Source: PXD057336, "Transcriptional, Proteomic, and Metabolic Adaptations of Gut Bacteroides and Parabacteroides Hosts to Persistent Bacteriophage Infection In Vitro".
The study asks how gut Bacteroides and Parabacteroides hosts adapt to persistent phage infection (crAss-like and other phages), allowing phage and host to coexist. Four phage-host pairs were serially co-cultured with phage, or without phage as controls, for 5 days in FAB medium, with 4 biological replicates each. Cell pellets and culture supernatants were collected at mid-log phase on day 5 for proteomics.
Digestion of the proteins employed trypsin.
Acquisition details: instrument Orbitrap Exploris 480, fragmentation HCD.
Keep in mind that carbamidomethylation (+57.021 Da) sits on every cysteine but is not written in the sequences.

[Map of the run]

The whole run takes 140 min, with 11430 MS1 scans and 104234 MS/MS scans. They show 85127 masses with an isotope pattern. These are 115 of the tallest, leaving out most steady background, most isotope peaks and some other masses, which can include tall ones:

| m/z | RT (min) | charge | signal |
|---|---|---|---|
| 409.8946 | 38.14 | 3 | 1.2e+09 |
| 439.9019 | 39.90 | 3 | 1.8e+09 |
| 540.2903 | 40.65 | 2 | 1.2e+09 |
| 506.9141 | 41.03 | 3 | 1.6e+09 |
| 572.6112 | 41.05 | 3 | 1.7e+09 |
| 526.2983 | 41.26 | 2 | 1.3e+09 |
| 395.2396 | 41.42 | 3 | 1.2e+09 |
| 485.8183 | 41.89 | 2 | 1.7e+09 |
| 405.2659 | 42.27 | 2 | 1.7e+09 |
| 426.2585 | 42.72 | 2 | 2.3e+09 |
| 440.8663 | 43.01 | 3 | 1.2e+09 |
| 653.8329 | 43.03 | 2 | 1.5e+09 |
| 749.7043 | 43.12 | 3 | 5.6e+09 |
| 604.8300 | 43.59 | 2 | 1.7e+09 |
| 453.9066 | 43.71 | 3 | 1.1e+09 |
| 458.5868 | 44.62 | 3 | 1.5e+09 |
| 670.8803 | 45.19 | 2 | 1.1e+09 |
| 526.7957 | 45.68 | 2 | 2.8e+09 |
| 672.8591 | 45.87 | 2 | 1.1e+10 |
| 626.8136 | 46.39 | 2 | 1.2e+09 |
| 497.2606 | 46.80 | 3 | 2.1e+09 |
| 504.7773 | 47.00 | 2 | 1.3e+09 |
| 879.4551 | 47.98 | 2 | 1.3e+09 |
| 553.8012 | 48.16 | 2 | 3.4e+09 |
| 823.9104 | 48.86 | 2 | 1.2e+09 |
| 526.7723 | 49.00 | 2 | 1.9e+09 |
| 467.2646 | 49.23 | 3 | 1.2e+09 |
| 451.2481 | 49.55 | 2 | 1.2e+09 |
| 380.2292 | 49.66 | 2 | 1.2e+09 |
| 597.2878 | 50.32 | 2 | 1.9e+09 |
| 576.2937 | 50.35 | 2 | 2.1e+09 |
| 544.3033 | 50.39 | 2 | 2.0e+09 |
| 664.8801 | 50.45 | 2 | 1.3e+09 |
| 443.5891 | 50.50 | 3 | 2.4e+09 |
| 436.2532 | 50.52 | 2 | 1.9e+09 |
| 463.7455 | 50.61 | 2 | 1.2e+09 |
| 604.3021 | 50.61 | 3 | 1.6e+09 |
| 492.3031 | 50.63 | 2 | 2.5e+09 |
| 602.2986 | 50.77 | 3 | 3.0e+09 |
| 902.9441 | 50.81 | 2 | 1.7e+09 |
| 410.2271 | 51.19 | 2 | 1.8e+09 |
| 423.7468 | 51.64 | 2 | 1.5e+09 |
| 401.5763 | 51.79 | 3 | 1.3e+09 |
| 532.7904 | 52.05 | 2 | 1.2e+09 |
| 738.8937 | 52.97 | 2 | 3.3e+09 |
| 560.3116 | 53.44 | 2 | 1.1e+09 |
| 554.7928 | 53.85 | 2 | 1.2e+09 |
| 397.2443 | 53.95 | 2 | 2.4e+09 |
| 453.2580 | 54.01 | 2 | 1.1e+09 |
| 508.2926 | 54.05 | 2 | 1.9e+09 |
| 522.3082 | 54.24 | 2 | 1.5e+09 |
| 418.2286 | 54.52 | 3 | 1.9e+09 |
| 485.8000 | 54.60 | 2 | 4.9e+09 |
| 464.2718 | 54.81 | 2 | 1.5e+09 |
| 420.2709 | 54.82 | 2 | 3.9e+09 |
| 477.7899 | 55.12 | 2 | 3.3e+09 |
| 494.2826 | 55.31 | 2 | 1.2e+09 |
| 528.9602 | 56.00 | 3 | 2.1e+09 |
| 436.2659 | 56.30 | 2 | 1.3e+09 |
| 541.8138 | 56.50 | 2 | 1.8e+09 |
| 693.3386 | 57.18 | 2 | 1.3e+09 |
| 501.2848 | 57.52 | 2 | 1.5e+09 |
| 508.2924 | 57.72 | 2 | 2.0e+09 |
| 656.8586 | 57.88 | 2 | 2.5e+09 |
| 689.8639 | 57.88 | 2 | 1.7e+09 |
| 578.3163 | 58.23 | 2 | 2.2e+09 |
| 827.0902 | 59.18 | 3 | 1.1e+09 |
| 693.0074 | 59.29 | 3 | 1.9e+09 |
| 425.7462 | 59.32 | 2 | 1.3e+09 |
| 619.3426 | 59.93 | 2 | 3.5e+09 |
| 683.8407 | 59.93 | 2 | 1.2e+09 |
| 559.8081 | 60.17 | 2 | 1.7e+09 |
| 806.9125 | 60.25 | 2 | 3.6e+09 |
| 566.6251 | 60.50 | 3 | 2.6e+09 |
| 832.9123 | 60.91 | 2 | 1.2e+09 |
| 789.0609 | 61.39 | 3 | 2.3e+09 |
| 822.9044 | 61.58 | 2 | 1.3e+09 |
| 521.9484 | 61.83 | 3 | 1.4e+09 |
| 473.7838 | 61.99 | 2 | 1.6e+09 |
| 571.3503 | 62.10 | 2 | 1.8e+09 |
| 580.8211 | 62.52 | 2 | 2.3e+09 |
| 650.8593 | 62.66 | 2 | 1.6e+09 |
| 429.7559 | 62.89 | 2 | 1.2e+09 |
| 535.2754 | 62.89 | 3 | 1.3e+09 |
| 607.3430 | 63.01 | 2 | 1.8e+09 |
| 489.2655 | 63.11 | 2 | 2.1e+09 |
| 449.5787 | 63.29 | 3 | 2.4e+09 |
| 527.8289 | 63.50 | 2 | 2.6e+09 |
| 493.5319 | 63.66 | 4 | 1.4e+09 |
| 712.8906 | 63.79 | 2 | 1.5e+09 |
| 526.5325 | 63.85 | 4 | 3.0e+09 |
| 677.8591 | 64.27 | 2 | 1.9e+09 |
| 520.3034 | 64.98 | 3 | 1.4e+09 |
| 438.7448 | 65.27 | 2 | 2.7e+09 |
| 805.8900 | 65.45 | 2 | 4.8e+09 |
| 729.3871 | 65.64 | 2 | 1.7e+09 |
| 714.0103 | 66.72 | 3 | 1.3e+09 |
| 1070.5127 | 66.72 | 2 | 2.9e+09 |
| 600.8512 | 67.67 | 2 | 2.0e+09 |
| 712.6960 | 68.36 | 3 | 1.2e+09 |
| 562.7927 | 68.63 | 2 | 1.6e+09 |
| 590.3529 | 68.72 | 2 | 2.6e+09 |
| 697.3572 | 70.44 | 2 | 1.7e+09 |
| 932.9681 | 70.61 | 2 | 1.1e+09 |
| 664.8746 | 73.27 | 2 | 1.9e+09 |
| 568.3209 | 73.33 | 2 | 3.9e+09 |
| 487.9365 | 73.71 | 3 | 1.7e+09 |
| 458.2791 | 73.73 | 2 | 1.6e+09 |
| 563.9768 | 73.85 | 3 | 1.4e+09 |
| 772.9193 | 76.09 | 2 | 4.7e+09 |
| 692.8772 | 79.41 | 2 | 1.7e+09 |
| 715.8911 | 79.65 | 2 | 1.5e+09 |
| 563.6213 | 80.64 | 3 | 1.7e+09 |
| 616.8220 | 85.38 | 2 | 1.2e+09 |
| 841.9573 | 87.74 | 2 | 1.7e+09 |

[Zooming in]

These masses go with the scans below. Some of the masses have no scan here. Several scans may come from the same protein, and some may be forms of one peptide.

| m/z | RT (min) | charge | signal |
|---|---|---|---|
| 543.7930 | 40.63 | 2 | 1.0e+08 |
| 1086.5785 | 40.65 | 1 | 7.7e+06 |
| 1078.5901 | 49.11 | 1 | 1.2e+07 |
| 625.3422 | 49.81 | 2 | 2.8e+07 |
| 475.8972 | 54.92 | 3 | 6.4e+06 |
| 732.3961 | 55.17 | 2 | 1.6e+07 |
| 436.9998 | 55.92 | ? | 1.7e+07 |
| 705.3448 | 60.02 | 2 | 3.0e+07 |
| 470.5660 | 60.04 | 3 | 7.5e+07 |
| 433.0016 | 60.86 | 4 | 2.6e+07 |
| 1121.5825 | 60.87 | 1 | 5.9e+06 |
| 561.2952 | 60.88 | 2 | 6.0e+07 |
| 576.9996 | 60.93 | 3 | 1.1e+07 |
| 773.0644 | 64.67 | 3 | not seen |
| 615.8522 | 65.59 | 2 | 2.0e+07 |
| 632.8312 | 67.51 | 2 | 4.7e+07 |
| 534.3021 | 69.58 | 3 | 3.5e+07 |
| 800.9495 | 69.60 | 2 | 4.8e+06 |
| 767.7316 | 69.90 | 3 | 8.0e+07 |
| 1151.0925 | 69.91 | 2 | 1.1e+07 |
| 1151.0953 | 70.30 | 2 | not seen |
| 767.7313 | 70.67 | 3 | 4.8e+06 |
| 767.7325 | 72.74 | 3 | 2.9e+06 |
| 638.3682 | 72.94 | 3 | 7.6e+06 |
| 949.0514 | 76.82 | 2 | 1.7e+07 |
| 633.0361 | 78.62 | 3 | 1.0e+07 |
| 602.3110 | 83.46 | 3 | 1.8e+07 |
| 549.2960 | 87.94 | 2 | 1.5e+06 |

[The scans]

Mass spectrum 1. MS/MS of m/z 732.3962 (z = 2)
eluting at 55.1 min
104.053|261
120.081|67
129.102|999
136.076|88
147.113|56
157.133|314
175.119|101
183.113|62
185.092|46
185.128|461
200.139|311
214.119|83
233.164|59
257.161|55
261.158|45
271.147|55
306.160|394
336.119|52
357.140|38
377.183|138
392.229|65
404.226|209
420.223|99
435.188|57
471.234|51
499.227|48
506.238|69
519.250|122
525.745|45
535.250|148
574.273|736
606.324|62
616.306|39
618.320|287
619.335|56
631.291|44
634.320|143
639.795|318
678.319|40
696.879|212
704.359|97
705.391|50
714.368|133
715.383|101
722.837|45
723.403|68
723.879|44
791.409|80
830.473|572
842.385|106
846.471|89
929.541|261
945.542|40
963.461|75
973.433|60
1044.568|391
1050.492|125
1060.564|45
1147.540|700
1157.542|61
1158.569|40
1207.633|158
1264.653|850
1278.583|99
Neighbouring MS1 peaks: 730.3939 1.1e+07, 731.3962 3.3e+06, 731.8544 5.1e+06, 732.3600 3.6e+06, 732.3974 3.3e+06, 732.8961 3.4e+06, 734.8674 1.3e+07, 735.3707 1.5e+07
Match: AKGYDVVIVDTAGR
Chance of being right: 99%
Not ruled out: nothing close
Explained peaks: y_12 1264.65; y_8 830.47; y_10 1044.57; b_2 200.14; y_6 618.32; y_9 929.54; y_13(2+) 696.88; y_4 404.23; y_11 1207.63; b_5 535.25; b_6 634.32; y_5 519.25; b_7-H2O 715.38; y_1 175.12; b_4 420.22; b_8 846.47; immonium Y 136.08; a_4 392.23; a_6 606.32; b_2-NH3 183.11; int. GYDV 435.19; b_3 257.16; int. GYD 336.12; b_10 1060.56; precursor-NH3(2+) 723.88; b_9 945.54; b_6-H2O 616.31
Probably mixed in: AIMPSGDIEKDMR/2 at m/z 731.85, with b_2 185.13; y_2 306.16; y_5 678.32; y_6 791.41; y_8 963.46; y_9 1050.49; y_10 1147.54; y_11 1278.58

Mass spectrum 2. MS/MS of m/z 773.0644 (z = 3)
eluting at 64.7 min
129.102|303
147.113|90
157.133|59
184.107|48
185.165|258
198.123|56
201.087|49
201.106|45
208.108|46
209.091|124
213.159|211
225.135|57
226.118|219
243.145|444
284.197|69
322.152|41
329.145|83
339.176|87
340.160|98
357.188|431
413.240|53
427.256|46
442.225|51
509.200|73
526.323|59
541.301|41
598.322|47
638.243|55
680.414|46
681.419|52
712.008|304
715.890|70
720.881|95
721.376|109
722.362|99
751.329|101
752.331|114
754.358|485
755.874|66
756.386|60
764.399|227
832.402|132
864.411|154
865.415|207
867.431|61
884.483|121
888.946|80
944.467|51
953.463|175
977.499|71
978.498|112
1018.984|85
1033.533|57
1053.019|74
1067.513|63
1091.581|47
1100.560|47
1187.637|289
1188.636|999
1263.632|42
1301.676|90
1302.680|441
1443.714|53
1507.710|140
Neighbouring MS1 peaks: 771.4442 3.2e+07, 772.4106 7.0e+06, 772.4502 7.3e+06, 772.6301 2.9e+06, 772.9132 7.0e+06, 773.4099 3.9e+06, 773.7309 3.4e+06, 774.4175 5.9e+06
Match: VLAEQIGVPM[Oxidation]YSEPDSKNPVK
Chance of being right: 99%
Not ruled out: nothing close
Explained peaks: y_13(2+) 754.36; y_1-H2O 129.10; a_2 185.17; b_2 213.16; y_13 1507.71; y_15(2+) 832.40; y_8 884.48; y_13-CH4SO(2+) 722.36; y_1 147.11; int. AEQ 329.15; y_16(2+) 888.95; y_19(2+) 1053.02; b_3 284.20; b_4 413.24; y_13-CH4SO 1443.71; y_17-NH3(2+) 944.47; y_10 1100.56; y_11 1263.63; b_5 541.30
Probably mixed in: NKNPLIILESCDK/2 at m/z 772.41, with b_2 243.15; b_3 357.19; y_4 509.20; y_5 638.24; b_6 680.41; y_6 751.33; y_7 864.41; y_8 977.50; y_10 1187.64; y_11 1301.68

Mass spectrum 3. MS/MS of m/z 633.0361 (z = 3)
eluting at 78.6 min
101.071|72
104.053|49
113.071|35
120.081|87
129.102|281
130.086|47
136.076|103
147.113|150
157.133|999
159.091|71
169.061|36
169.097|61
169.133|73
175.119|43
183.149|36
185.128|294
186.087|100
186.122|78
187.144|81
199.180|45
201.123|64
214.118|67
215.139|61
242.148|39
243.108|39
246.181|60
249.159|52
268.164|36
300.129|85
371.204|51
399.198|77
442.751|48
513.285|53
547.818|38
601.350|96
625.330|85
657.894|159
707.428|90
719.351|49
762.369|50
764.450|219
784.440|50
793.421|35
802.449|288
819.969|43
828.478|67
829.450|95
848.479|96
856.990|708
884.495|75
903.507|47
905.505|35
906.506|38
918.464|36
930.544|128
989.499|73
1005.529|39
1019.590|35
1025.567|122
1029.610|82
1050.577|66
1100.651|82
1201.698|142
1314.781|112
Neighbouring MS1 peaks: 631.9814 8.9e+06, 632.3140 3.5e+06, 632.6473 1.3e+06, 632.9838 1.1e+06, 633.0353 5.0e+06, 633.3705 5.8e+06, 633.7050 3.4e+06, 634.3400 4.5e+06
Match: AIGQNVLTAVKPSQLMVK
Chance of being right: 50%
Not ruled out: ALGQNVLTAVKPSQLMVK (50%)
Explained peaks (first sequence): a_2 157.13; y_16(2+) 856.99; b_2 185.13; y_7 802.45; y_1-H2O 129.10; y_14(2+) 764.45; y_12(2+) 657.89; y_1 147.11; y_11 1201.70; y_8 930.54; y_12 1314.78; int. GQ 186.09; y_16-NH3(2+) 848.48; y_11(2+) 601.35; y_13(2+) 707.43; int. GQN 300.13; y_9 1029.61; y_10 1100.65; int. LT-CO 187.14; int. NV-CO 186.12; int. GQNV 399.20; immonium Q 101.07; int. NV 214.12; y_15(2+) 828.48; int. LT 215.14; y_2 246.18; y_7-H2O 784.44; immonium M 104.05; y_1-NH3 130.09; y_15-NH3(2+) 819.97; b_3 242.15; int. QN 243.11

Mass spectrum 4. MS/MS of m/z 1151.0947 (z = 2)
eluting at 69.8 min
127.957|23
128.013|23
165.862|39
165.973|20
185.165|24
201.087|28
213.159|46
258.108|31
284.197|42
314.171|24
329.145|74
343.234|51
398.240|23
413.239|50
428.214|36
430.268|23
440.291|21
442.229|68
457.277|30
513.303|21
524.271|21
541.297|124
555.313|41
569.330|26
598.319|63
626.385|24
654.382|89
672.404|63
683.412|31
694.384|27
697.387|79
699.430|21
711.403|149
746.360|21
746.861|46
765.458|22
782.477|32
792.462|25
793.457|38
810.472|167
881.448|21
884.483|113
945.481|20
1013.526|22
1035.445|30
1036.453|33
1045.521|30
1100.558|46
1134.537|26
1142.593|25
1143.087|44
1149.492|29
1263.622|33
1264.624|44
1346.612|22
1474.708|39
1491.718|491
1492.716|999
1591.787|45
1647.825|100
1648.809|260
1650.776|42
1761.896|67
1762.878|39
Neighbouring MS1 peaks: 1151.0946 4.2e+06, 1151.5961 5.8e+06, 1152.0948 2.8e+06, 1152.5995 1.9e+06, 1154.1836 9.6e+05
Relative to scan 2, this peptide measures about 16.00 Da lighter. Shared peaks include that scan's b_2, b_3, b_4, b_5, y_8, y_10 and y_11. Shifted by that mass, divided by the ion's charge: scan 2's y_13 to 1491.72, y_13(2+) to 746.36.
Match: VLAEQIGVPMYSEPDSKNPVK
Chance of being right: 99%
Not ruled out: nothing close
Explained peaks: y_13 1491.72; b_8 810.47; b_7 711.40; b_5 541.30; y_8 884.48; b_6 654.38; int. AEQ 329.15; int. LAEQ 442.23; y_6 672.40; y_3 343.23; b_4 413.24; y_10 1100.56; b_2 213.16; y_11 isotope 1264.62; b_3 284.20; int. EQIG 428.21; y_11 1263.62; a_8 782.48; int. EQ 258.11; a_7 683.41; y_4 457.28; int. AE 201.09; b_8-H2O 792.46; int. LAE 314.17; a_2 185.17; a_6 626.39; int. QIGV 398.24; y_9 1013.53; y_13(2+) 746.36; b_5-NH3 524.27; a_5 513.30

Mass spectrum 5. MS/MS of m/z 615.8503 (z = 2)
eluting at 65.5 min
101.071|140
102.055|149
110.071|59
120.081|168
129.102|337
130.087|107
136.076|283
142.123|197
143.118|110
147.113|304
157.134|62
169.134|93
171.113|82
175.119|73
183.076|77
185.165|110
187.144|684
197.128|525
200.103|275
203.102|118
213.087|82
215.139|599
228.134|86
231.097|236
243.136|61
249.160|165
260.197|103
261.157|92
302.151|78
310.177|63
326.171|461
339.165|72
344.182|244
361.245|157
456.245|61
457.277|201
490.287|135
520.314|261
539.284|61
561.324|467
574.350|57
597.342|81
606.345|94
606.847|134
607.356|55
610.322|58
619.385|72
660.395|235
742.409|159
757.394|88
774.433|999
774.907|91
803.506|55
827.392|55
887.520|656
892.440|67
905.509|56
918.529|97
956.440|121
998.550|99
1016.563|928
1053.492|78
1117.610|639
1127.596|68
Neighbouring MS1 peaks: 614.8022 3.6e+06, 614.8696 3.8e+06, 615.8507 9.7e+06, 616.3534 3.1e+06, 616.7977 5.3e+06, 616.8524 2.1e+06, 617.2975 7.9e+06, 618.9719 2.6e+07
Match: ITEINVAETLK
Chance of being right: 99%
Not ruled out: nothing close
Explained peaks: y_7 774.43; y_9 1016.56; a_2 187.14; y_8 887.52; y_10 1117.61; b_2 215.14; b_2-H2O 197.13; y_5 561.32; b_3-H2O 326.17; y_1-H2O 129.10; y_1 147.11; b_3 344.18; int. TE 231.10; y_6 660.40; y_3 361.25; immonium E 102.06; y_4 490.29; precursor-H2O(2+) 606.85; int. TE-CO 203.10; int. VA-CO 143.12; y_1-NH3 130.09; y_2 260.20; y_9-H2O 998.55; int. IN 228.13; int. TE-H2O 213.09; int. VA 171.11; int. EINV 456.25; int. EI 243.14
Probably mixed in: ANQDALVPIYK/2 at m/z 616.34, with y_2 310.18; y_4 520.31; y_5 619.39; y_7 803.51; y_8 918.53

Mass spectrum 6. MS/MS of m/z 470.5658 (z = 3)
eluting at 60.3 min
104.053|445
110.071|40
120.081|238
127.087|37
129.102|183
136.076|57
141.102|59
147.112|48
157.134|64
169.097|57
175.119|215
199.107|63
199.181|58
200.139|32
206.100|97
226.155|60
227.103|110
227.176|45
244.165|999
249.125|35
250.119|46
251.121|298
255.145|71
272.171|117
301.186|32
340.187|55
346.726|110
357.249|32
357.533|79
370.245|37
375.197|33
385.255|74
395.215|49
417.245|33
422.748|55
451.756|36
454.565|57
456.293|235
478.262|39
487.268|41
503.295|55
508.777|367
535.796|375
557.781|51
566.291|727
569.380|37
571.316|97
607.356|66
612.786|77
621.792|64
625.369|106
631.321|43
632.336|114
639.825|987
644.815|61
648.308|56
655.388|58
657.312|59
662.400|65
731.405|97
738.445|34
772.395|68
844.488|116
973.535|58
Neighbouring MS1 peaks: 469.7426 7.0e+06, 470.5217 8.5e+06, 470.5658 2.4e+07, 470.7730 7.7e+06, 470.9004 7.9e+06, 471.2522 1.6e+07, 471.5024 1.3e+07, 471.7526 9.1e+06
Match: MFDNLSERLER
Chance of being right: 99%
Not ruled out: nothing close
Explained peaks: y_10(2+) 639.83; y_9(2+) 566.29; immonium M 104.05; y_8(2+) 508.78; a_2 251.12; immonium F 120.08; y_1 175.12; y_6-NH3 772.40; y_9-NH3(2+) 557.78; y_6(2+) 395.22; y_7(2+) 451.76; y_3 417.25

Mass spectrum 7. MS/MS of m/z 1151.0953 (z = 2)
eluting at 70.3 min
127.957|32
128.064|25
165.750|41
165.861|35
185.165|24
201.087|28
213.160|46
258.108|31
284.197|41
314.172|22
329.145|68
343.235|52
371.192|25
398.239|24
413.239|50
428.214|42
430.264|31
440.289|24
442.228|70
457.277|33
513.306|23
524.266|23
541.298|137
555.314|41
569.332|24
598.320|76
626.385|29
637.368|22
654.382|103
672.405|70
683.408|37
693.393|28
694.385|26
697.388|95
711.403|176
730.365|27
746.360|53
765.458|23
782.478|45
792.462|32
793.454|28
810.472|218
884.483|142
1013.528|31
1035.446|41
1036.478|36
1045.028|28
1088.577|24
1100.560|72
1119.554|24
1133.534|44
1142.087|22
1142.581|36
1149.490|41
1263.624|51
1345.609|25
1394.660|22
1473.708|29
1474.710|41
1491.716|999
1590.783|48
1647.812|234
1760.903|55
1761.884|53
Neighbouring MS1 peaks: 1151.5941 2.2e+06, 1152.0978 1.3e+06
The same precursor as scan 4 and at about the same time. The peaks in common include scan 4's y_4, y_6, y_8, y_9, y_10, y_11, y_13 and y_13(2+).
Match: VLAEQIGVPMYSEPDSKNPVK
Chance of being right: 99%
Not ruled out: nothing close
Explained peaks: y_13 1491.72; y_15 1647.81; b_8 810.47; b_7 711.40; y_8 884.48; b_5 541.30; b_6 654.38; y_10 1100.56; y_6 672.41; int. LAEQ 442.23; int. AEQ 329.15; y_16 1760.90; y_13(2+) 746.36; y_3 343.24; y_11 1263.62; b_4 413.24; y_14 1590.78; b_2 213.16; a_8 782.48; int. EQIG 428.21; b_3 284.20; y_13-H2O isotope 1474.71; a_7 683.41; precursor-NH3(2+) 1142.58; y_4 457.28; b_8-H2O 792.46; int. EQ 258.11; y_9 1013.53; y_13-H2O 1473.71; a_6 626.39; int. AE 201.09; b_7-H2O 693.39; int. EQI 371.19; int. QIGV 398.24; a_2 185.17; a_5 513.31; b_5-NH3 524.27; int. LAE 314.17; precursor-H2O(2+) 1142.09; y_12 1394.66

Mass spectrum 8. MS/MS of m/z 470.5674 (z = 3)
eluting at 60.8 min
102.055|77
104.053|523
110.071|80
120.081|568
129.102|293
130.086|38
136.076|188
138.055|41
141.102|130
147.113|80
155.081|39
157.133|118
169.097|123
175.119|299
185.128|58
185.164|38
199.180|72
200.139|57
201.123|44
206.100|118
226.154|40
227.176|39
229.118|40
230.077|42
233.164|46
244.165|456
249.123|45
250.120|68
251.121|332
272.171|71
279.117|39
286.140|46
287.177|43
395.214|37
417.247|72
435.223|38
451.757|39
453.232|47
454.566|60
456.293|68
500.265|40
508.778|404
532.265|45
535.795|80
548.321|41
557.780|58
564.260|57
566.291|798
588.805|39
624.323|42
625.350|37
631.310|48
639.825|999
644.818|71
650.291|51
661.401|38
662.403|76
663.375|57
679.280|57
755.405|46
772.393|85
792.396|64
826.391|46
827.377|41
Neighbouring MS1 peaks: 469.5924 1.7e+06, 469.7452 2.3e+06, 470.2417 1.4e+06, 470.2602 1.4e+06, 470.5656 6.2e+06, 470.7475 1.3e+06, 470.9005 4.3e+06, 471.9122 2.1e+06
Same precursor as scan 6 and at about the same time. Recurring here: scan 6's y_1, y_3, y_6(2+), y_7(2+), y_8(2+), y_9(2+) and y_10(2+).
Match: MFDNLSERLER
Chance of being right: 99%
Not ruled out: nothing close
Explained peaks: y_10(2+) 639.83; y_9(2+) 566.29; immonium F 120.08; immonium M 104.05; y_8(2+) 508.78; a_2 251.12; y_1 175.12; y_6-NH3 772.39; immonium E 102.06; y_3 417.25; y_9-NH3(2+) 557.78; y_10-NH3(2+) 631.31; int. LS 201.12; y_4(2+) 287.18; int. DN 230.08; y_8-NH3(2+) 500.27; b_2 279.12; y_7(2+) 451.76; y_6(2+) 395.21

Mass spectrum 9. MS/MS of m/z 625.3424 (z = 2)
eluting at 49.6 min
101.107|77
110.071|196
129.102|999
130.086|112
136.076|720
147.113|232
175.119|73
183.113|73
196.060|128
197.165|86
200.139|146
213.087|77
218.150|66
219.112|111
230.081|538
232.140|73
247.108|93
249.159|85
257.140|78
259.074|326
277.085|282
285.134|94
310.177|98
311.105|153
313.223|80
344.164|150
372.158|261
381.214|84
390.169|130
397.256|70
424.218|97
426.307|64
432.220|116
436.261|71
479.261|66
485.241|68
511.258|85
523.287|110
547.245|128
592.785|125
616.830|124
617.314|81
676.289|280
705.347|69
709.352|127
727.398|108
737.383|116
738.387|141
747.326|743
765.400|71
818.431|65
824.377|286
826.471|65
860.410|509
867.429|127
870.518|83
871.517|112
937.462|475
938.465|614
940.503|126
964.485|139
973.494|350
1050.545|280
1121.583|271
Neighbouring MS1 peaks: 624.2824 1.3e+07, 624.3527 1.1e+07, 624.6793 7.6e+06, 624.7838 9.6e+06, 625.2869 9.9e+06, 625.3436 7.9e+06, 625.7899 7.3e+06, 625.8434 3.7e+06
Match: KALLDADVNYK
Chance of being right: 99%
Not ruled out: nothing close
Explained peaks: y_1-H2O 129.10; immonium Y 136.08; y_8 937.46; y_7 824.38; y_9 1050.55; y_10 1121.58; y_1 147.11; b_2 200.14; y_6 709.35; b_9 940.50; precursor-NH3(2+) 616.83; y_1-NH3 130.09; y_4 523.29; b_7 727.40; y_2 310.18; y_3 424.22; b_3 313.22; a_1 101.11; b_2-NH3 183.11; b_8 826.47; b_4 426.31
Probably mixed in: EM[Oxidation]ILAEDAEGR/2 at m/z 625.29, with y_1 175.12; y_2 232.14; b_2 277.09; b_3 390.17; y_4 432.22; y_5 547.25; y_6 676.29; y_7 747.33; y_8 860.41; y_9 973.49

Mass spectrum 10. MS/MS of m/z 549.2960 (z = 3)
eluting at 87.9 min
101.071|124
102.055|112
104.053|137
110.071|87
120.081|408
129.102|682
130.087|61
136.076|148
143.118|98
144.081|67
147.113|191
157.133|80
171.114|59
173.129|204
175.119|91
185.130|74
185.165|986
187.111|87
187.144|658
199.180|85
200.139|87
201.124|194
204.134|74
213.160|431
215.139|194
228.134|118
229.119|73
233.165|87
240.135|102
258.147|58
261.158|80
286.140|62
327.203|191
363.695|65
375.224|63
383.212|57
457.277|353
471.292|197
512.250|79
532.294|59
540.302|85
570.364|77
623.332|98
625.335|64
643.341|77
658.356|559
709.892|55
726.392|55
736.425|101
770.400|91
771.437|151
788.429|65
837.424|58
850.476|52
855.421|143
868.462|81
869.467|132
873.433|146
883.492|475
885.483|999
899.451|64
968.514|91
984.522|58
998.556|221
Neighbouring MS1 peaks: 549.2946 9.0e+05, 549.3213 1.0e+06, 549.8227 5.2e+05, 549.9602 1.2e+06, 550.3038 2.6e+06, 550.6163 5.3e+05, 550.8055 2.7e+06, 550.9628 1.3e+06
Match: MGNLKELASMIPGVGK with an M+1 precursor
Chance of being right: 45%
Not ruled out: MGN[Deamidated]LKELASMIPGVGK (35%)
Explained peaks (first sequence): y_1-H2O 129.10; y_5 457.28; y_1 147.11; immonium M 104.05; immonium E 102.06; y_2-NH3 187.11; b_12(2+) 643.34; y_6 570.36; y_2 204.13; y_8 788.43; y_1-NH3 130.09

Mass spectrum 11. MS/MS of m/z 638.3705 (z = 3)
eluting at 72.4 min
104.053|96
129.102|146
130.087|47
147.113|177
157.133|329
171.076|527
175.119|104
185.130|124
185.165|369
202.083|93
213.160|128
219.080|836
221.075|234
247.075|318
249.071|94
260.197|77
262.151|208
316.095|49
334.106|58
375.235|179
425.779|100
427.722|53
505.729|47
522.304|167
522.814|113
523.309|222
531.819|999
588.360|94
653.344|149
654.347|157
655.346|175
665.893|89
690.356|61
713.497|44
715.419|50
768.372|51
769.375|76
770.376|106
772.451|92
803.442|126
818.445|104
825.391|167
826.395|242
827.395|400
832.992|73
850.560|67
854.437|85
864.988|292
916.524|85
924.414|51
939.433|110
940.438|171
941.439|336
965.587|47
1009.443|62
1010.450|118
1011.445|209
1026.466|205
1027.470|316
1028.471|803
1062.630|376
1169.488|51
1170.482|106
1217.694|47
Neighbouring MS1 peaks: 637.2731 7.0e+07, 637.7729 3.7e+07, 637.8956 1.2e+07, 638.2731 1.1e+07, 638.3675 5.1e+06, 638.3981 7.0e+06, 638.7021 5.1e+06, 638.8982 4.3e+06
Match: AIGQNVLTAVKPSQLM[Oxidation]VK
Chance of being right: 45%
Not ruled out: ALGQNVLTAVKPSQLM[Oxidation]VK (45%)
Explained peaks (first sequence): a_2 157.13; y_16(2+) 864.99; y_9(2+) 523.31; y_1 147.11; y_1-H2O 129.10; b_2 185.13; y_7 818.45; immonium M 104.05; y_14(2+) 772.45; y_12(2+) 665.89; y_16-CH4SO(2+) 832.99; y_11 1217.69; y_1-NH3 130.09
Probably mixed in: DMSNGDMFLSR/2 at m/z 636.77, with y_1 175.12; b_2 247.08; y_2 262.15; b_3 334.11; y_3 375.24; y_4 522.30; y_5 653.34; y_6 768.37; y_7 825.39; y_8 939.43; y_9 1026.47

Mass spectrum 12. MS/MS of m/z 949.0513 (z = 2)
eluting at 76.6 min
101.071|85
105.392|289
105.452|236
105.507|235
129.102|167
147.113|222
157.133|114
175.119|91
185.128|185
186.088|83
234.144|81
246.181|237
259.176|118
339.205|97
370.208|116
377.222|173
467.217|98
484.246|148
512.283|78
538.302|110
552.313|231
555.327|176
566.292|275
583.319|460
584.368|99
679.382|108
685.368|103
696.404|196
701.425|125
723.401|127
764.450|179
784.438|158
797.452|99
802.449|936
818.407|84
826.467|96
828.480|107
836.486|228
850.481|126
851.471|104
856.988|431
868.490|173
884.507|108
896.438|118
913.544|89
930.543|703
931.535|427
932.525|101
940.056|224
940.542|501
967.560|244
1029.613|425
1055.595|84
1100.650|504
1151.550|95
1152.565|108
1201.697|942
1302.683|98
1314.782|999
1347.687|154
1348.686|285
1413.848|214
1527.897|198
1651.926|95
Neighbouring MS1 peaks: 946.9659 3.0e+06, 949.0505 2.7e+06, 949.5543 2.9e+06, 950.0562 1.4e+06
Match: AIGQNVLTAVKPSQLMVK
Chance of being right: 50%
Not ruled out: ALGQNVLTAVKPSQLMVK (50%)
Explained peaks (first sequence): y_12 1314.78; y_11 1201.70; y_7 802.45; y_8 930.54; y_10 1100.65; precursor-NH3(2+) 940.54; b_6 583.32; y_16(2+) 856.99; y_9 1029.61; b_6-NH3 566.29; b_10 967.56; y_2 246.18; y_1 147.11; y_13 1413.85; y_14 1527.90; b_7 696.40; b_2 185.13; y_14(2+) 764.45; a_6 555.33; b_9 868.49; y_3 377.22; y_1-H2O 129.10; y_7-H2O 784.44; b_5 484.25; b_9-H2O 850.48; b_4 370.21; a_2 157.13; b_7-NH3 679.38; y_15(2+) 828.48; b_8 797.45; b_16(2+) 826.47; b_16 1651.93; immonium Q 101.07; int. GQ 186.09

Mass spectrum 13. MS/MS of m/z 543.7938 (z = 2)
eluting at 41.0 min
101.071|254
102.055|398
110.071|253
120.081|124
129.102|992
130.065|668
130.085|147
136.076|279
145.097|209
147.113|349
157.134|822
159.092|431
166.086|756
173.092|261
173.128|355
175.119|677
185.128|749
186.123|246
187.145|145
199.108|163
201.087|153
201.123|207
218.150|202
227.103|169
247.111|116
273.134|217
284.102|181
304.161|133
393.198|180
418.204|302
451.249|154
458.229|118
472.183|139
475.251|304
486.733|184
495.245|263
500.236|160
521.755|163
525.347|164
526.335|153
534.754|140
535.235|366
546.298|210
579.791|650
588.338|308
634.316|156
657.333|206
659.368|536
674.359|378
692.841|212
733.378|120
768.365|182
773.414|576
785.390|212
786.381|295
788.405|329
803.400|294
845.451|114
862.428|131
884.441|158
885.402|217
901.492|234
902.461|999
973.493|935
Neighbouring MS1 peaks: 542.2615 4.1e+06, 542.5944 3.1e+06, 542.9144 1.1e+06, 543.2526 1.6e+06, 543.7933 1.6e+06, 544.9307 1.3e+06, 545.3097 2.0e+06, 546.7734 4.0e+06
Match: IAENAIQEAK
Chance of being right: 99%
Not ruled out: nothing close
Explained peaks: y_8 902.46; y_1-H2O 129.10; y_9 973.49; a_2 157.13; b_2 185.13; y_7 773.41; y_6 659.37; immonium E 102.06; y_1 147.11; y_5 588.34; y_4 475.25; immonium Q 101.07; y_2-NH3 201.12; y_2 218.15; y_8-H2O 884.44; y_1-NH3 130.09; y_4-NH3 458.23

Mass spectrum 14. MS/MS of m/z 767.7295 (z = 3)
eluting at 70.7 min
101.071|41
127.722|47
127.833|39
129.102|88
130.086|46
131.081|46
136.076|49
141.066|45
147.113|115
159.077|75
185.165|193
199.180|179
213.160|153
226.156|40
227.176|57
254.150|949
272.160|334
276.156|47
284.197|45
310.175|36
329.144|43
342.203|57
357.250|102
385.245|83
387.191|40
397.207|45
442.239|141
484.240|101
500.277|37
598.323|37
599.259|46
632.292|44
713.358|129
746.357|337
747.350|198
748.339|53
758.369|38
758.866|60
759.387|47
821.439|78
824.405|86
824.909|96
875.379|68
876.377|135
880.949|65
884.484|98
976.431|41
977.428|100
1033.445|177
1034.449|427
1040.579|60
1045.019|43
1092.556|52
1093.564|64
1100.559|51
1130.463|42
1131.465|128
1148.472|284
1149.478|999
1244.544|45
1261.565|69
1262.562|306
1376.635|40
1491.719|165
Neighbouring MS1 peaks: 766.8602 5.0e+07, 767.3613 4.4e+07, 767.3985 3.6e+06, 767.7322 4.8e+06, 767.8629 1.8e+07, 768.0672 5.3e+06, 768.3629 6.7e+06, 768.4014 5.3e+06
The same neutral mass as scan 4, in a different charge state. The peaks in common include scan 4's b_2, b_3, y_8, y_10, y_13 and y_13(2+).
Match: VLAEQIGVPMYSEPDSKNPVK
Chance of being right: 90%
Not ruled out: nothing close
Explained peaks: y_13(2+) 746.36; a_2 185.17; y_13 1491.72; b_2 213.16; y_1 147.11; y_8 884.48; y_15(2+) isotope 824.91; y_1-H2O 129.10; y_15(2+) 824.41; y_16(2+) 880.95; y_20-H2O(2+) 1092.56; y_10 1100.56; immonium Y 136.08; y_1-NH3 130.09; b_3 284.20; y_19(2+) 1045.02; immonium Q 101.07
Probably mixed in: GTLIDGTEFDSSYK/2 at m/z 766.86, with b_2 159.08; b_3 272.16; y_2 310.18; b_4 385.25; y_3 397.21; y_4 484.24; y_7 875.38; y_8 976.43; y_9 1033.45; y_10 1148.47; y_11 1261.57

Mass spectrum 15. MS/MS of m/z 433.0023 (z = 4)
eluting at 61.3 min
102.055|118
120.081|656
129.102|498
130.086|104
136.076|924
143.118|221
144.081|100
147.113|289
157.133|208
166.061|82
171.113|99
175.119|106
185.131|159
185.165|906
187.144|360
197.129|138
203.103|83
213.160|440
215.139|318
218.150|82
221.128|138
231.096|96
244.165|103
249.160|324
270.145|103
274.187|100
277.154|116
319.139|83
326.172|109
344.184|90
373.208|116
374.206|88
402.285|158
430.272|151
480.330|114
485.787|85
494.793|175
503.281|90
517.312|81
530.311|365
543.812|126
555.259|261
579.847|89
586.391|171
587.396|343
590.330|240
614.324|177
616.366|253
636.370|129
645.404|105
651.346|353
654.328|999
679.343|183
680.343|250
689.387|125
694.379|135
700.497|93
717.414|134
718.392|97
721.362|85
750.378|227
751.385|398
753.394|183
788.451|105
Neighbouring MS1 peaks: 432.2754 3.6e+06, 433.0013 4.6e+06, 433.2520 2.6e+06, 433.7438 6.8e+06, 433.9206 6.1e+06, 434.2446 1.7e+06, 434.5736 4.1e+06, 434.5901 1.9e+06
Compared with scan 5, this peptide measures about 498.29 Da heavier. The peaks in common include scan 5's b_2, b_3 and y_1.
Match: ITEINVAETLKDVRK
Chance of being right: 99%
Not ruled out: nothing close
Explained peaks: y_1-H2O 129.10; y_9(2+) 530.31; a_2 187.14; b_2 215.14; y_1 147.11; y_8(2+) 494.79; y_3 402.29; y_7(2+) 430.27; b_2-H2O 197.13; immonium E 102.06; b_3-H2O 326.17; y_5 645.40; y_1-NH3 130.09; b_3 344.18; y_10(2+) 579.85; y_8-H2O(2+) 485.79; y_4 517.31

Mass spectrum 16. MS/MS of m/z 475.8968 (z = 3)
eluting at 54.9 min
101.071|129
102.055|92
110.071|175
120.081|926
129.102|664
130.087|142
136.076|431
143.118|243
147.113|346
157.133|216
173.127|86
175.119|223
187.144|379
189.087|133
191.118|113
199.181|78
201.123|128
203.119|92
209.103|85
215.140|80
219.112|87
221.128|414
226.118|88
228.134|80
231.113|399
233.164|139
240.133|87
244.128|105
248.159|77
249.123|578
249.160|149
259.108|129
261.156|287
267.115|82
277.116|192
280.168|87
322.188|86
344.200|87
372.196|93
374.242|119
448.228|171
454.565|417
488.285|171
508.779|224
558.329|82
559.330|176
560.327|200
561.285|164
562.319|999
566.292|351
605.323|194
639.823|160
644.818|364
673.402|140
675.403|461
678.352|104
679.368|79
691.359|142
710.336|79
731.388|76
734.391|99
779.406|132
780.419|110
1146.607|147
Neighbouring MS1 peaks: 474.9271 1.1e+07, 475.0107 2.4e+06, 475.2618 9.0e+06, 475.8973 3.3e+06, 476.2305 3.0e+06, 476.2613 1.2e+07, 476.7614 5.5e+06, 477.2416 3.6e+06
Relative to scan 8, this peptide measures about 15.99 Da heavier. Shared peaks include scan 8's y_1, y_8(2+), y_9(2+) and y_10(2+).
Match: M[Oxidation]FDNLSERLER
Chance of being right: 90%
Not ruled out: nothing close
Explained peaks: immonium F 120.08; precursor-CH4SO(3+) 454.57; b_2-CH4SO 231.11; y_9(2+) 566.29; y_8(2+) 508.78; y_1 175.12; y_10(2+) 639.82; immonium E 102.06; a_2 267.12

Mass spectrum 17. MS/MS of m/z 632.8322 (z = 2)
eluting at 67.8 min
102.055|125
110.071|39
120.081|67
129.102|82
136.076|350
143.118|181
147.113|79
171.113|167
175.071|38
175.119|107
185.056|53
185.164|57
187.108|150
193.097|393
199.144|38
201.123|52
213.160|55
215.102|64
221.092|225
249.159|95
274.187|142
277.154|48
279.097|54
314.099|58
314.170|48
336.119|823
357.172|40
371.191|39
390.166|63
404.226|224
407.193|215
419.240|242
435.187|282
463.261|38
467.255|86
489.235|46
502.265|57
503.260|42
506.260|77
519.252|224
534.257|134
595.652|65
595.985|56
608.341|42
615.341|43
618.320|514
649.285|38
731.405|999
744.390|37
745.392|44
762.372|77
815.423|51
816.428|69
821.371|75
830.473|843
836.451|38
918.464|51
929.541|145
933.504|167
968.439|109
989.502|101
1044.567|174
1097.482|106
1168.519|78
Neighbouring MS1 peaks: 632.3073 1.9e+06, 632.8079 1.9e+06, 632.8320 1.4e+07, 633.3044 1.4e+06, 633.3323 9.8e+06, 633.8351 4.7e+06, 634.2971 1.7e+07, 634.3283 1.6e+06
Against scan 1, the neutral mass is about 199.13 Da lighter. Shared peaks include that scan's y_1, y_4, y_5, y_6, y_8, y_9 and y_10. Shifted by that mass: scan 1's b_4 to 221.09 (b_2 here), b_5 to 336.12 (b_3 here), b_6 to 435.19 (b_4 here).
Match: GYDVVIVDTAGR
Chance of being right: 99%
Not ruled out: nothing close
Explained peaks: y_7 731.41; y_8 830.47; b_3 336.12; y_6 618.32; a_2 193.10; immonium Y 136.08; b_4 435.19; b_2 221.09; y_5 519.25; y_4 404.23; a_4 407.19; y_10 1044.57; int. DV-CO 187.11; y_9 929.54; b_5 534.26; y_1 175.12; a_5 506.26; int. DV 215.10; int. VI-CO 185.16; int. VI 213.16; int. YD 279.10; int. DVV 314.17; int. VV 199.14

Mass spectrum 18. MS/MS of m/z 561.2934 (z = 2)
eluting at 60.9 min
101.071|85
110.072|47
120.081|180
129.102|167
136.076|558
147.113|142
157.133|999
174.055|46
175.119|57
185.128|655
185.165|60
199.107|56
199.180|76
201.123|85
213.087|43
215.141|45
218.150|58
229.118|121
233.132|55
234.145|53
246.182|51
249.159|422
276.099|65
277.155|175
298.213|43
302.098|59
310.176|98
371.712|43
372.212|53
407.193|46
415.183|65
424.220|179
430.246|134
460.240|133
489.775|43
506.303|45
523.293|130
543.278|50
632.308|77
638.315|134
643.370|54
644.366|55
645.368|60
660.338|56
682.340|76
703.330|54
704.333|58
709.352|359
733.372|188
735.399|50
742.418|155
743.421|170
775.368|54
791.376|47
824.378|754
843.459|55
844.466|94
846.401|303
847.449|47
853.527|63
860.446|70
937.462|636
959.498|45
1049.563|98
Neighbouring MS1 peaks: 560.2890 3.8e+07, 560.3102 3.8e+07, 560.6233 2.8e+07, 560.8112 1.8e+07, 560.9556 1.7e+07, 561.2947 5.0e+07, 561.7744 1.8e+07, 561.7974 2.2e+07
Compared with scan 9, the neutral mass is about 128.10 Da lighter. Shared peaks include that scan's y_1, y_2, y_3, y_4, y_6, y_7 and y_8. Moved by the same mass: that scan's b_3 to 185.13 (b_2 here), b_4 to 298.21 (b_3 here).
Match: ALLDADVNYK
Chance of being right: 99%
Not ruled out: nothing close
Explained peaks: a_2 157.13; y_7 824.38; b_2 185.13; y_8 937.46; immonium Y 136.08; y_6 709.35; y_3 424.22; y_1-H2O 129.10; y_1 147.11; y_5 638.32; y_4 523.29; int. LD 229.12; y_2 310.18; int. LD-CO 201.12; int. LDAD 415.18; int. DAD 302.10; y_3-NH3 407.19; b_3 298.21
Probably mixed in: YLADTEPWK/2 at m/z 561.77, with b_2 277.16; y_3 430.25; y_5 660.34; y_6 775.37; y_7 846.40

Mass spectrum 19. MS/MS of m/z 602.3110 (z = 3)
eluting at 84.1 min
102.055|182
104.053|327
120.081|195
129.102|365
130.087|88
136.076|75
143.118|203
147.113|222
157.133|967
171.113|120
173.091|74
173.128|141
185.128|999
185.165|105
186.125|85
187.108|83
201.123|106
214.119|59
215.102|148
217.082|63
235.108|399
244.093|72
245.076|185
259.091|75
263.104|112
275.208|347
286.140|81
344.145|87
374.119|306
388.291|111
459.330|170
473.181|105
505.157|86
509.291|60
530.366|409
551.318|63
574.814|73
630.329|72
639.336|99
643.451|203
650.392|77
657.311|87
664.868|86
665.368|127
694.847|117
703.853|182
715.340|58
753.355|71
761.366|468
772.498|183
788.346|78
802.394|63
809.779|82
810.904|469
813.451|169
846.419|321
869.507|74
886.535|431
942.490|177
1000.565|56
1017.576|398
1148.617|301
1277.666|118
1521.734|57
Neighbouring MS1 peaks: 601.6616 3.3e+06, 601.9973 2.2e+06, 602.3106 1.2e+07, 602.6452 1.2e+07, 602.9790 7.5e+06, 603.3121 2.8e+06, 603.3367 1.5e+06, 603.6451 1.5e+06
Match: LAVDEEMMNEIAAIKK
Chance of being right: 99%
Not ruled out: nothing close
Explained peaks: b_2 185.13; a_2 157.13; y_14(2+) 810.90; y_13(2+) 761.37; y_8 886.54; y_5 530.37; y_9 1017.58; y_1-H2O 129.10; y_2 275.21; immonium M 104.05; y_15(2+) 846.42; int. DEE 374.12; y_10 1148.62; y_1 147.11; y_6 643.45; int. AV-CO 143.12; int. DE 245.08; y_7 772.50; immonium E 102.06; y_12(2+) 703.85; y_4 459.33; int. VD 215.10; int. AV 171.11; y_11 1277.67; y_12-H2O(2+) 694.85; y_3 388.29; y_11(2+) 639.34; y_1-NH3 130.09; int. VDE 344.15; b_6 657.31; int. DEEM 505.16; int. VD-CO 187.11; int. AVD 286.14; b_7 788.35; int. EE 259.09; y_8-NH3 869.51; y_10(2+) 574.81; y_11-H2O(2+) 630.33; int. NE 244.09; y_14-NH3(2+) 802.39; int. DE-CO 217.08; y_9(2+) 509.29; y_13 1521.73
Probably mixed in: DFEYVQYLK/2 at m/z 602.80, with b_2 263.10; y_4 551.32; y_5 650.39; y_6 813.45; y_7 942.49

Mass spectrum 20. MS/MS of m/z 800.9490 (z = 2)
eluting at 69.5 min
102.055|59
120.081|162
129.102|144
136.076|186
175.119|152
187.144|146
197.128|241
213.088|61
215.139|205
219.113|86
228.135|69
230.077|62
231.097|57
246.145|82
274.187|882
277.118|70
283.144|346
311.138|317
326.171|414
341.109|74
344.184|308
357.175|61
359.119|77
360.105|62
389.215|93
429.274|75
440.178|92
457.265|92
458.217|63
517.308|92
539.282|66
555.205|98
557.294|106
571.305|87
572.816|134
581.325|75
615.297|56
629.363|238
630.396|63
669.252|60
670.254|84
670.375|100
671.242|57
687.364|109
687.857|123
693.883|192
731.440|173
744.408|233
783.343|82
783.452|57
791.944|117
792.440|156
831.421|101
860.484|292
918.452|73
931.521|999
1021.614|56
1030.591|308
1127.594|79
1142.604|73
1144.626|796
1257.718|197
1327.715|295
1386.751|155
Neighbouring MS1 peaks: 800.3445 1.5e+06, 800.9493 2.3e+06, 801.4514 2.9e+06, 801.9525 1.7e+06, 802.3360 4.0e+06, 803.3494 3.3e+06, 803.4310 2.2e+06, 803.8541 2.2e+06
Compared with scan 15, the neutral mass is about 128.10 Da lighter. The peaks in common include that scan's b_2 and b_3. Shifted by that mass: that scan's y_3 to 274.19 (y_2 here), y_4 to 389.22 (y_3 here), y_5 to 517.31 (y_4 here).
Match: ITEINVAETLKDVR
Chance of being right: 99%
Not ruled out: nothing close
Explained peaks: y_8 931.52; y_2 274.19; y_10 1144.63; b_3-H2O 326.17; y_9 1030.59; b_3 344.18; b_12 1327.72; y_7 860.48; b_2-H2O 197.13; y_11(2+) 629.36; y_13(2+) 744.41; b_2 215.14; y_11 1257.72; y_12(2+) 693.88; y_6 731.44; precursor-NH3(2+) 792.44; y_12 1386.75; y_1 175.12; a_2 187.14; y_10(2+) 572.82; precursor-H2O(2+) 791.94; b_6 670.38; y_3 389.22; b_4 457.27; y_4 517.31; b_5 571.31; y_10-NH3 1127.59; a_4 429.27; int. IN 228.14; y_5 630.40; int. EIN 357.18; int. TE-H2O 213.09; immonium E 102.06; int. TE 231.10

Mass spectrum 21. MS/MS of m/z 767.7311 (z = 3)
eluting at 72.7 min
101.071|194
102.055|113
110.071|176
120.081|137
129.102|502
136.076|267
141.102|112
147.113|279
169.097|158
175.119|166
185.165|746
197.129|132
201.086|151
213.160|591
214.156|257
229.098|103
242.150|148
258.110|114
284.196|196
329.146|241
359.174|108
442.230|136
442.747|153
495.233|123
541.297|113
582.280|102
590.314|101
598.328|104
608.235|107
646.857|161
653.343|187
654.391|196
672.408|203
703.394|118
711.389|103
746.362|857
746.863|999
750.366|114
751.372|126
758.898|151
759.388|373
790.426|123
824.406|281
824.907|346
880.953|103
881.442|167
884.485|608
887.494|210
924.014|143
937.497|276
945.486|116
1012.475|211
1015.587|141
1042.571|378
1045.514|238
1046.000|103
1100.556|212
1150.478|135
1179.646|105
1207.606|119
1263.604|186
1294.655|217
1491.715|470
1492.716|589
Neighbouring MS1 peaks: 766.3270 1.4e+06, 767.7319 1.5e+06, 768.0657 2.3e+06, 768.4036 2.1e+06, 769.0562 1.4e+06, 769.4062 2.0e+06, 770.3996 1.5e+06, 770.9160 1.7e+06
The same neutral mass as scan 4, at another charge, but 3 min later. Shared peaks include that scan's b_3, b_5, b_6, y_6, y_8, y_10, y_13 and y_13(2+).
Match: VLAEQIGVPMYSEPDSKNPVK
Chance of being right: 99%
Not ruled out: nothing close
Explained peaks: y_13(2+) isotope 746.86; y_13(2+) 746.36; a_2 185.17; y_8 884.49; b_2 213.16; y_13 isotope 1492.72; y_1-H2O 129.10; y_13 1491.72; y_15(2+) isotope 824.91; y_15(2+) 824.41; y_1 147.11; immonium Y 136.08; int. AEQ 329.15; y_10 1100.56; y_6 672.41; b_6 654.39; b_3 284.20; immonium Q 101.07; y_8(2+) 442.75; int. LAEQ 442.23; immonium E 102.06; b_5 541.30; int. PMYSE 608.24; y_16(2+) 880.95

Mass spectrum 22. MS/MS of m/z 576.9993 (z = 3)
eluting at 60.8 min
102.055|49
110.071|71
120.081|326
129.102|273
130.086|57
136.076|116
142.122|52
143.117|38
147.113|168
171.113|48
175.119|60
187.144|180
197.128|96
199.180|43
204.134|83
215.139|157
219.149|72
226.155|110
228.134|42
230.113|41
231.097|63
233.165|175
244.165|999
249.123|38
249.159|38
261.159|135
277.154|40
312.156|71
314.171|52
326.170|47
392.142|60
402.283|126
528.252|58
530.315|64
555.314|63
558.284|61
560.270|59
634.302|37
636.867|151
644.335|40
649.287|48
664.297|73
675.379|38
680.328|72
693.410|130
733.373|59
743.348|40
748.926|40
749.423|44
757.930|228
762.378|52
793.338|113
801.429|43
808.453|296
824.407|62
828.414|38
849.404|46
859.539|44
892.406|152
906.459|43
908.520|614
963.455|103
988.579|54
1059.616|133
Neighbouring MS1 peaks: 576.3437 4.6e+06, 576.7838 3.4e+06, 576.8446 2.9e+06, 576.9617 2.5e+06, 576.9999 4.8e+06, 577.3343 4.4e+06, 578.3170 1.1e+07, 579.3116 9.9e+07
The same neutral mass as scan 15, in a different charge state and at about the same time. Shared peaks include scan 15's b_2, y_1, y_3 and y_9(2+).
Match: ITEINVAETLKDVRK
Chance of being right: 99%
Not ruled out: nothing close
Explained peaks: y_14(2+) 808.45; y_1-H2O 129.10; y_13(2+) 757.93; a_2 187.14; y_1 147.11; b_2 215.14; y_11(2+) 636.87; y_9 1059.62; y_12(2+) 693.41; y_3 402.28; b_2-H2O 197.13; y_9(2+) 530.32; y_1-NH3 130.09; y_8 988.58; immonium E 102.06; b_3-H2O 326.17; y_13-NH3(2+) 749.42; y_7 859.54; y_13-H2O(2+) 748.93

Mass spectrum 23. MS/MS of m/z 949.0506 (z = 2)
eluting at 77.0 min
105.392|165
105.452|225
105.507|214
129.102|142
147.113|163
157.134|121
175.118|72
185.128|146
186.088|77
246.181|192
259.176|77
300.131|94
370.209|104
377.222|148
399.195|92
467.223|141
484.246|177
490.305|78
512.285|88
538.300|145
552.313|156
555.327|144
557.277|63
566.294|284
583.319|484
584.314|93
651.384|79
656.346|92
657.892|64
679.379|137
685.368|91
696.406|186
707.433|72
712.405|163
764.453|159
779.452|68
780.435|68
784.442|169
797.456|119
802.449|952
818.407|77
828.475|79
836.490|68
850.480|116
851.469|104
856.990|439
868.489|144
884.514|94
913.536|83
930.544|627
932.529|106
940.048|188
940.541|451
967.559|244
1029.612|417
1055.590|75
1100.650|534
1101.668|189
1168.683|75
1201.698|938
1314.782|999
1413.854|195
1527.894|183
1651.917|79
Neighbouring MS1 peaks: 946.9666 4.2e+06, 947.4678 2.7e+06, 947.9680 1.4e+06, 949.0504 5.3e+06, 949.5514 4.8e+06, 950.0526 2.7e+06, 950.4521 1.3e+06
Match: AIGQNVLTAVKPSQLMVK
Chance of being right: 50%
Not ruled out: ALGQNVLTAVKPSQLMVK (50%)
Explained peaks (first sequence): y_12 1314.78; y_7 802.45; y_11 1201.70; y_8 930.54; y_10 1100.65; b_6 583.32; precursor-NH3(2+) 940.54; y_16(2+) 856.99; y_9 1029.61; b_6-NH3 566.29; b_10 967.56; y_13 1413.85; y_2 246.18; precursor-H2O(2+) 940.05; b_7 696.41; y_14 1527.89; b_5 484.25; y_7-H2O 784.44; y_1 147.11; y_14(2+) 764.45; y_3 377.22; b_2 185.13; a_6 555.33; b_9 868.49; y_1-H2O 129.10; b_5-NH3 467.22; b_7-NH3 679.38; a_2 157.13; b_8 797.46; b_9-H2O 850.48; b_4 370.21; b_9-NH3 851.47; int. GQN 300.13; int. PSQLMV 656.35; y_17(2+) 913.54; y_15(2+) 828.48; b_16 1651.92; y_4 490.31; int. GQ 186.09; y_13(2+) 707.43; y_12(2+) 657.89; int. PSQLM 557.28

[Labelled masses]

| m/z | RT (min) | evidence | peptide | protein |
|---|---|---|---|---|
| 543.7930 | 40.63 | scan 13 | IAENAIQEAK | ffh |
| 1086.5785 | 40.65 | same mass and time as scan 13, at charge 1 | IAENAIQEAK | ffh |
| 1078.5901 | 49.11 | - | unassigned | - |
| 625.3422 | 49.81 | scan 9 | KALLDADVNYK | ffh |
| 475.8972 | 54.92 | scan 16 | M[Oxidation]FDNLSERLER | ffh |
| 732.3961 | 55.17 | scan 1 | AKGYDVVIVDTAGR | ffh |
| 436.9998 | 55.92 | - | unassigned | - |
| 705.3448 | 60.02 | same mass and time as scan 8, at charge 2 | MFDNLSERLER | ffh |
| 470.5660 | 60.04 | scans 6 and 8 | MFDNLSERLER | ffh |
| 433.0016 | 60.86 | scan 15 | ITEINVAETLKDVRK | ffh |
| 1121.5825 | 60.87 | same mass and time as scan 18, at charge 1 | ALLDADVNYK | ffh |
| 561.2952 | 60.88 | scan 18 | ALLDADVNYK | ffh |
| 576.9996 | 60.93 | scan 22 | ITEINVAETLKDVRK | ffh |
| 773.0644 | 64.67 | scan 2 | VLAEQIGVPM[Oxidation]YSEPDSKNPVK | ffh |
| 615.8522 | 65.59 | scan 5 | ITEINVAETLK | ffh |
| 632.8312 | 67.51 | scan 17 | GYDVVIVDTAGR | ffh |
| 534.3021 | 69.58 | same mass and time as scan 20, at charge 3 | ITEINVAETLKDVR | ffh |
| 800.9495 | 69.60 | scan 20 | ITEINVAETLKDVR | ffh |
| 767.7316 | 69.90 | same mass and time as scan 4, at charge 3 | VLAEQIGVPMYSEPDSKNPVK | ffh |
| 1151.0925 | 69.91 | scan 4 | VLAEQIGVPMYSEPDSKNPVK | ffh |
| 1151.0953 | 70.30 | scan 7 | VLAEQIGVPMYSEPDSKNPVK | ffh |
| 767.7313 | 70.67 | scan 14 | VLAEQIGVPMYSEPDSKNPVK | ffh |
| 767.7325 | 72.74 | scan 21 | VLAEQIGVPMYSEPDSKNPVK | ffh |
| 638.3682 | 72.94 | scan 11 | AIGQNVLTAVKPSQLM[Oxidation]VK (I or L uncertain) | ffh |
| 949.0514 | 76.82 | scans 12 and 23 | AIGQNVLTAVKPSQLMVK (I or L uncertain) | ffh |
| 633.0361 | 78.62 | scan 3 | AIGQNVLTAVKPSQLMVK (I or L uncertain) | ffh |
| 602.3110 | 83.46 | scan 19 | LAVDEEMMNEIAAIKK | ffh |
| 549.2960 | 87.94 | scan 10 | MGNLKELASMIPGVGK with an M+1 precursor (only a guess) | a variant or close relative of ffh, if the peptide is right |

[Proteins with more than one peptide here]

- Scans 1, 2, 3, 4, 5, 6, 7, 8, 9, 11, 12, 13, 14, 15, 16, 17, 18, 19, 20, 21, 22 and 23: 12 peptides of Signal recognition particle protein (ffh, A0A4Q5HGU5, Bacteroides intestinalis). These scans cover residues 1-11, 22-46, 59-76 and 149-209 of its 439 residues. Scan 10 may belong here too.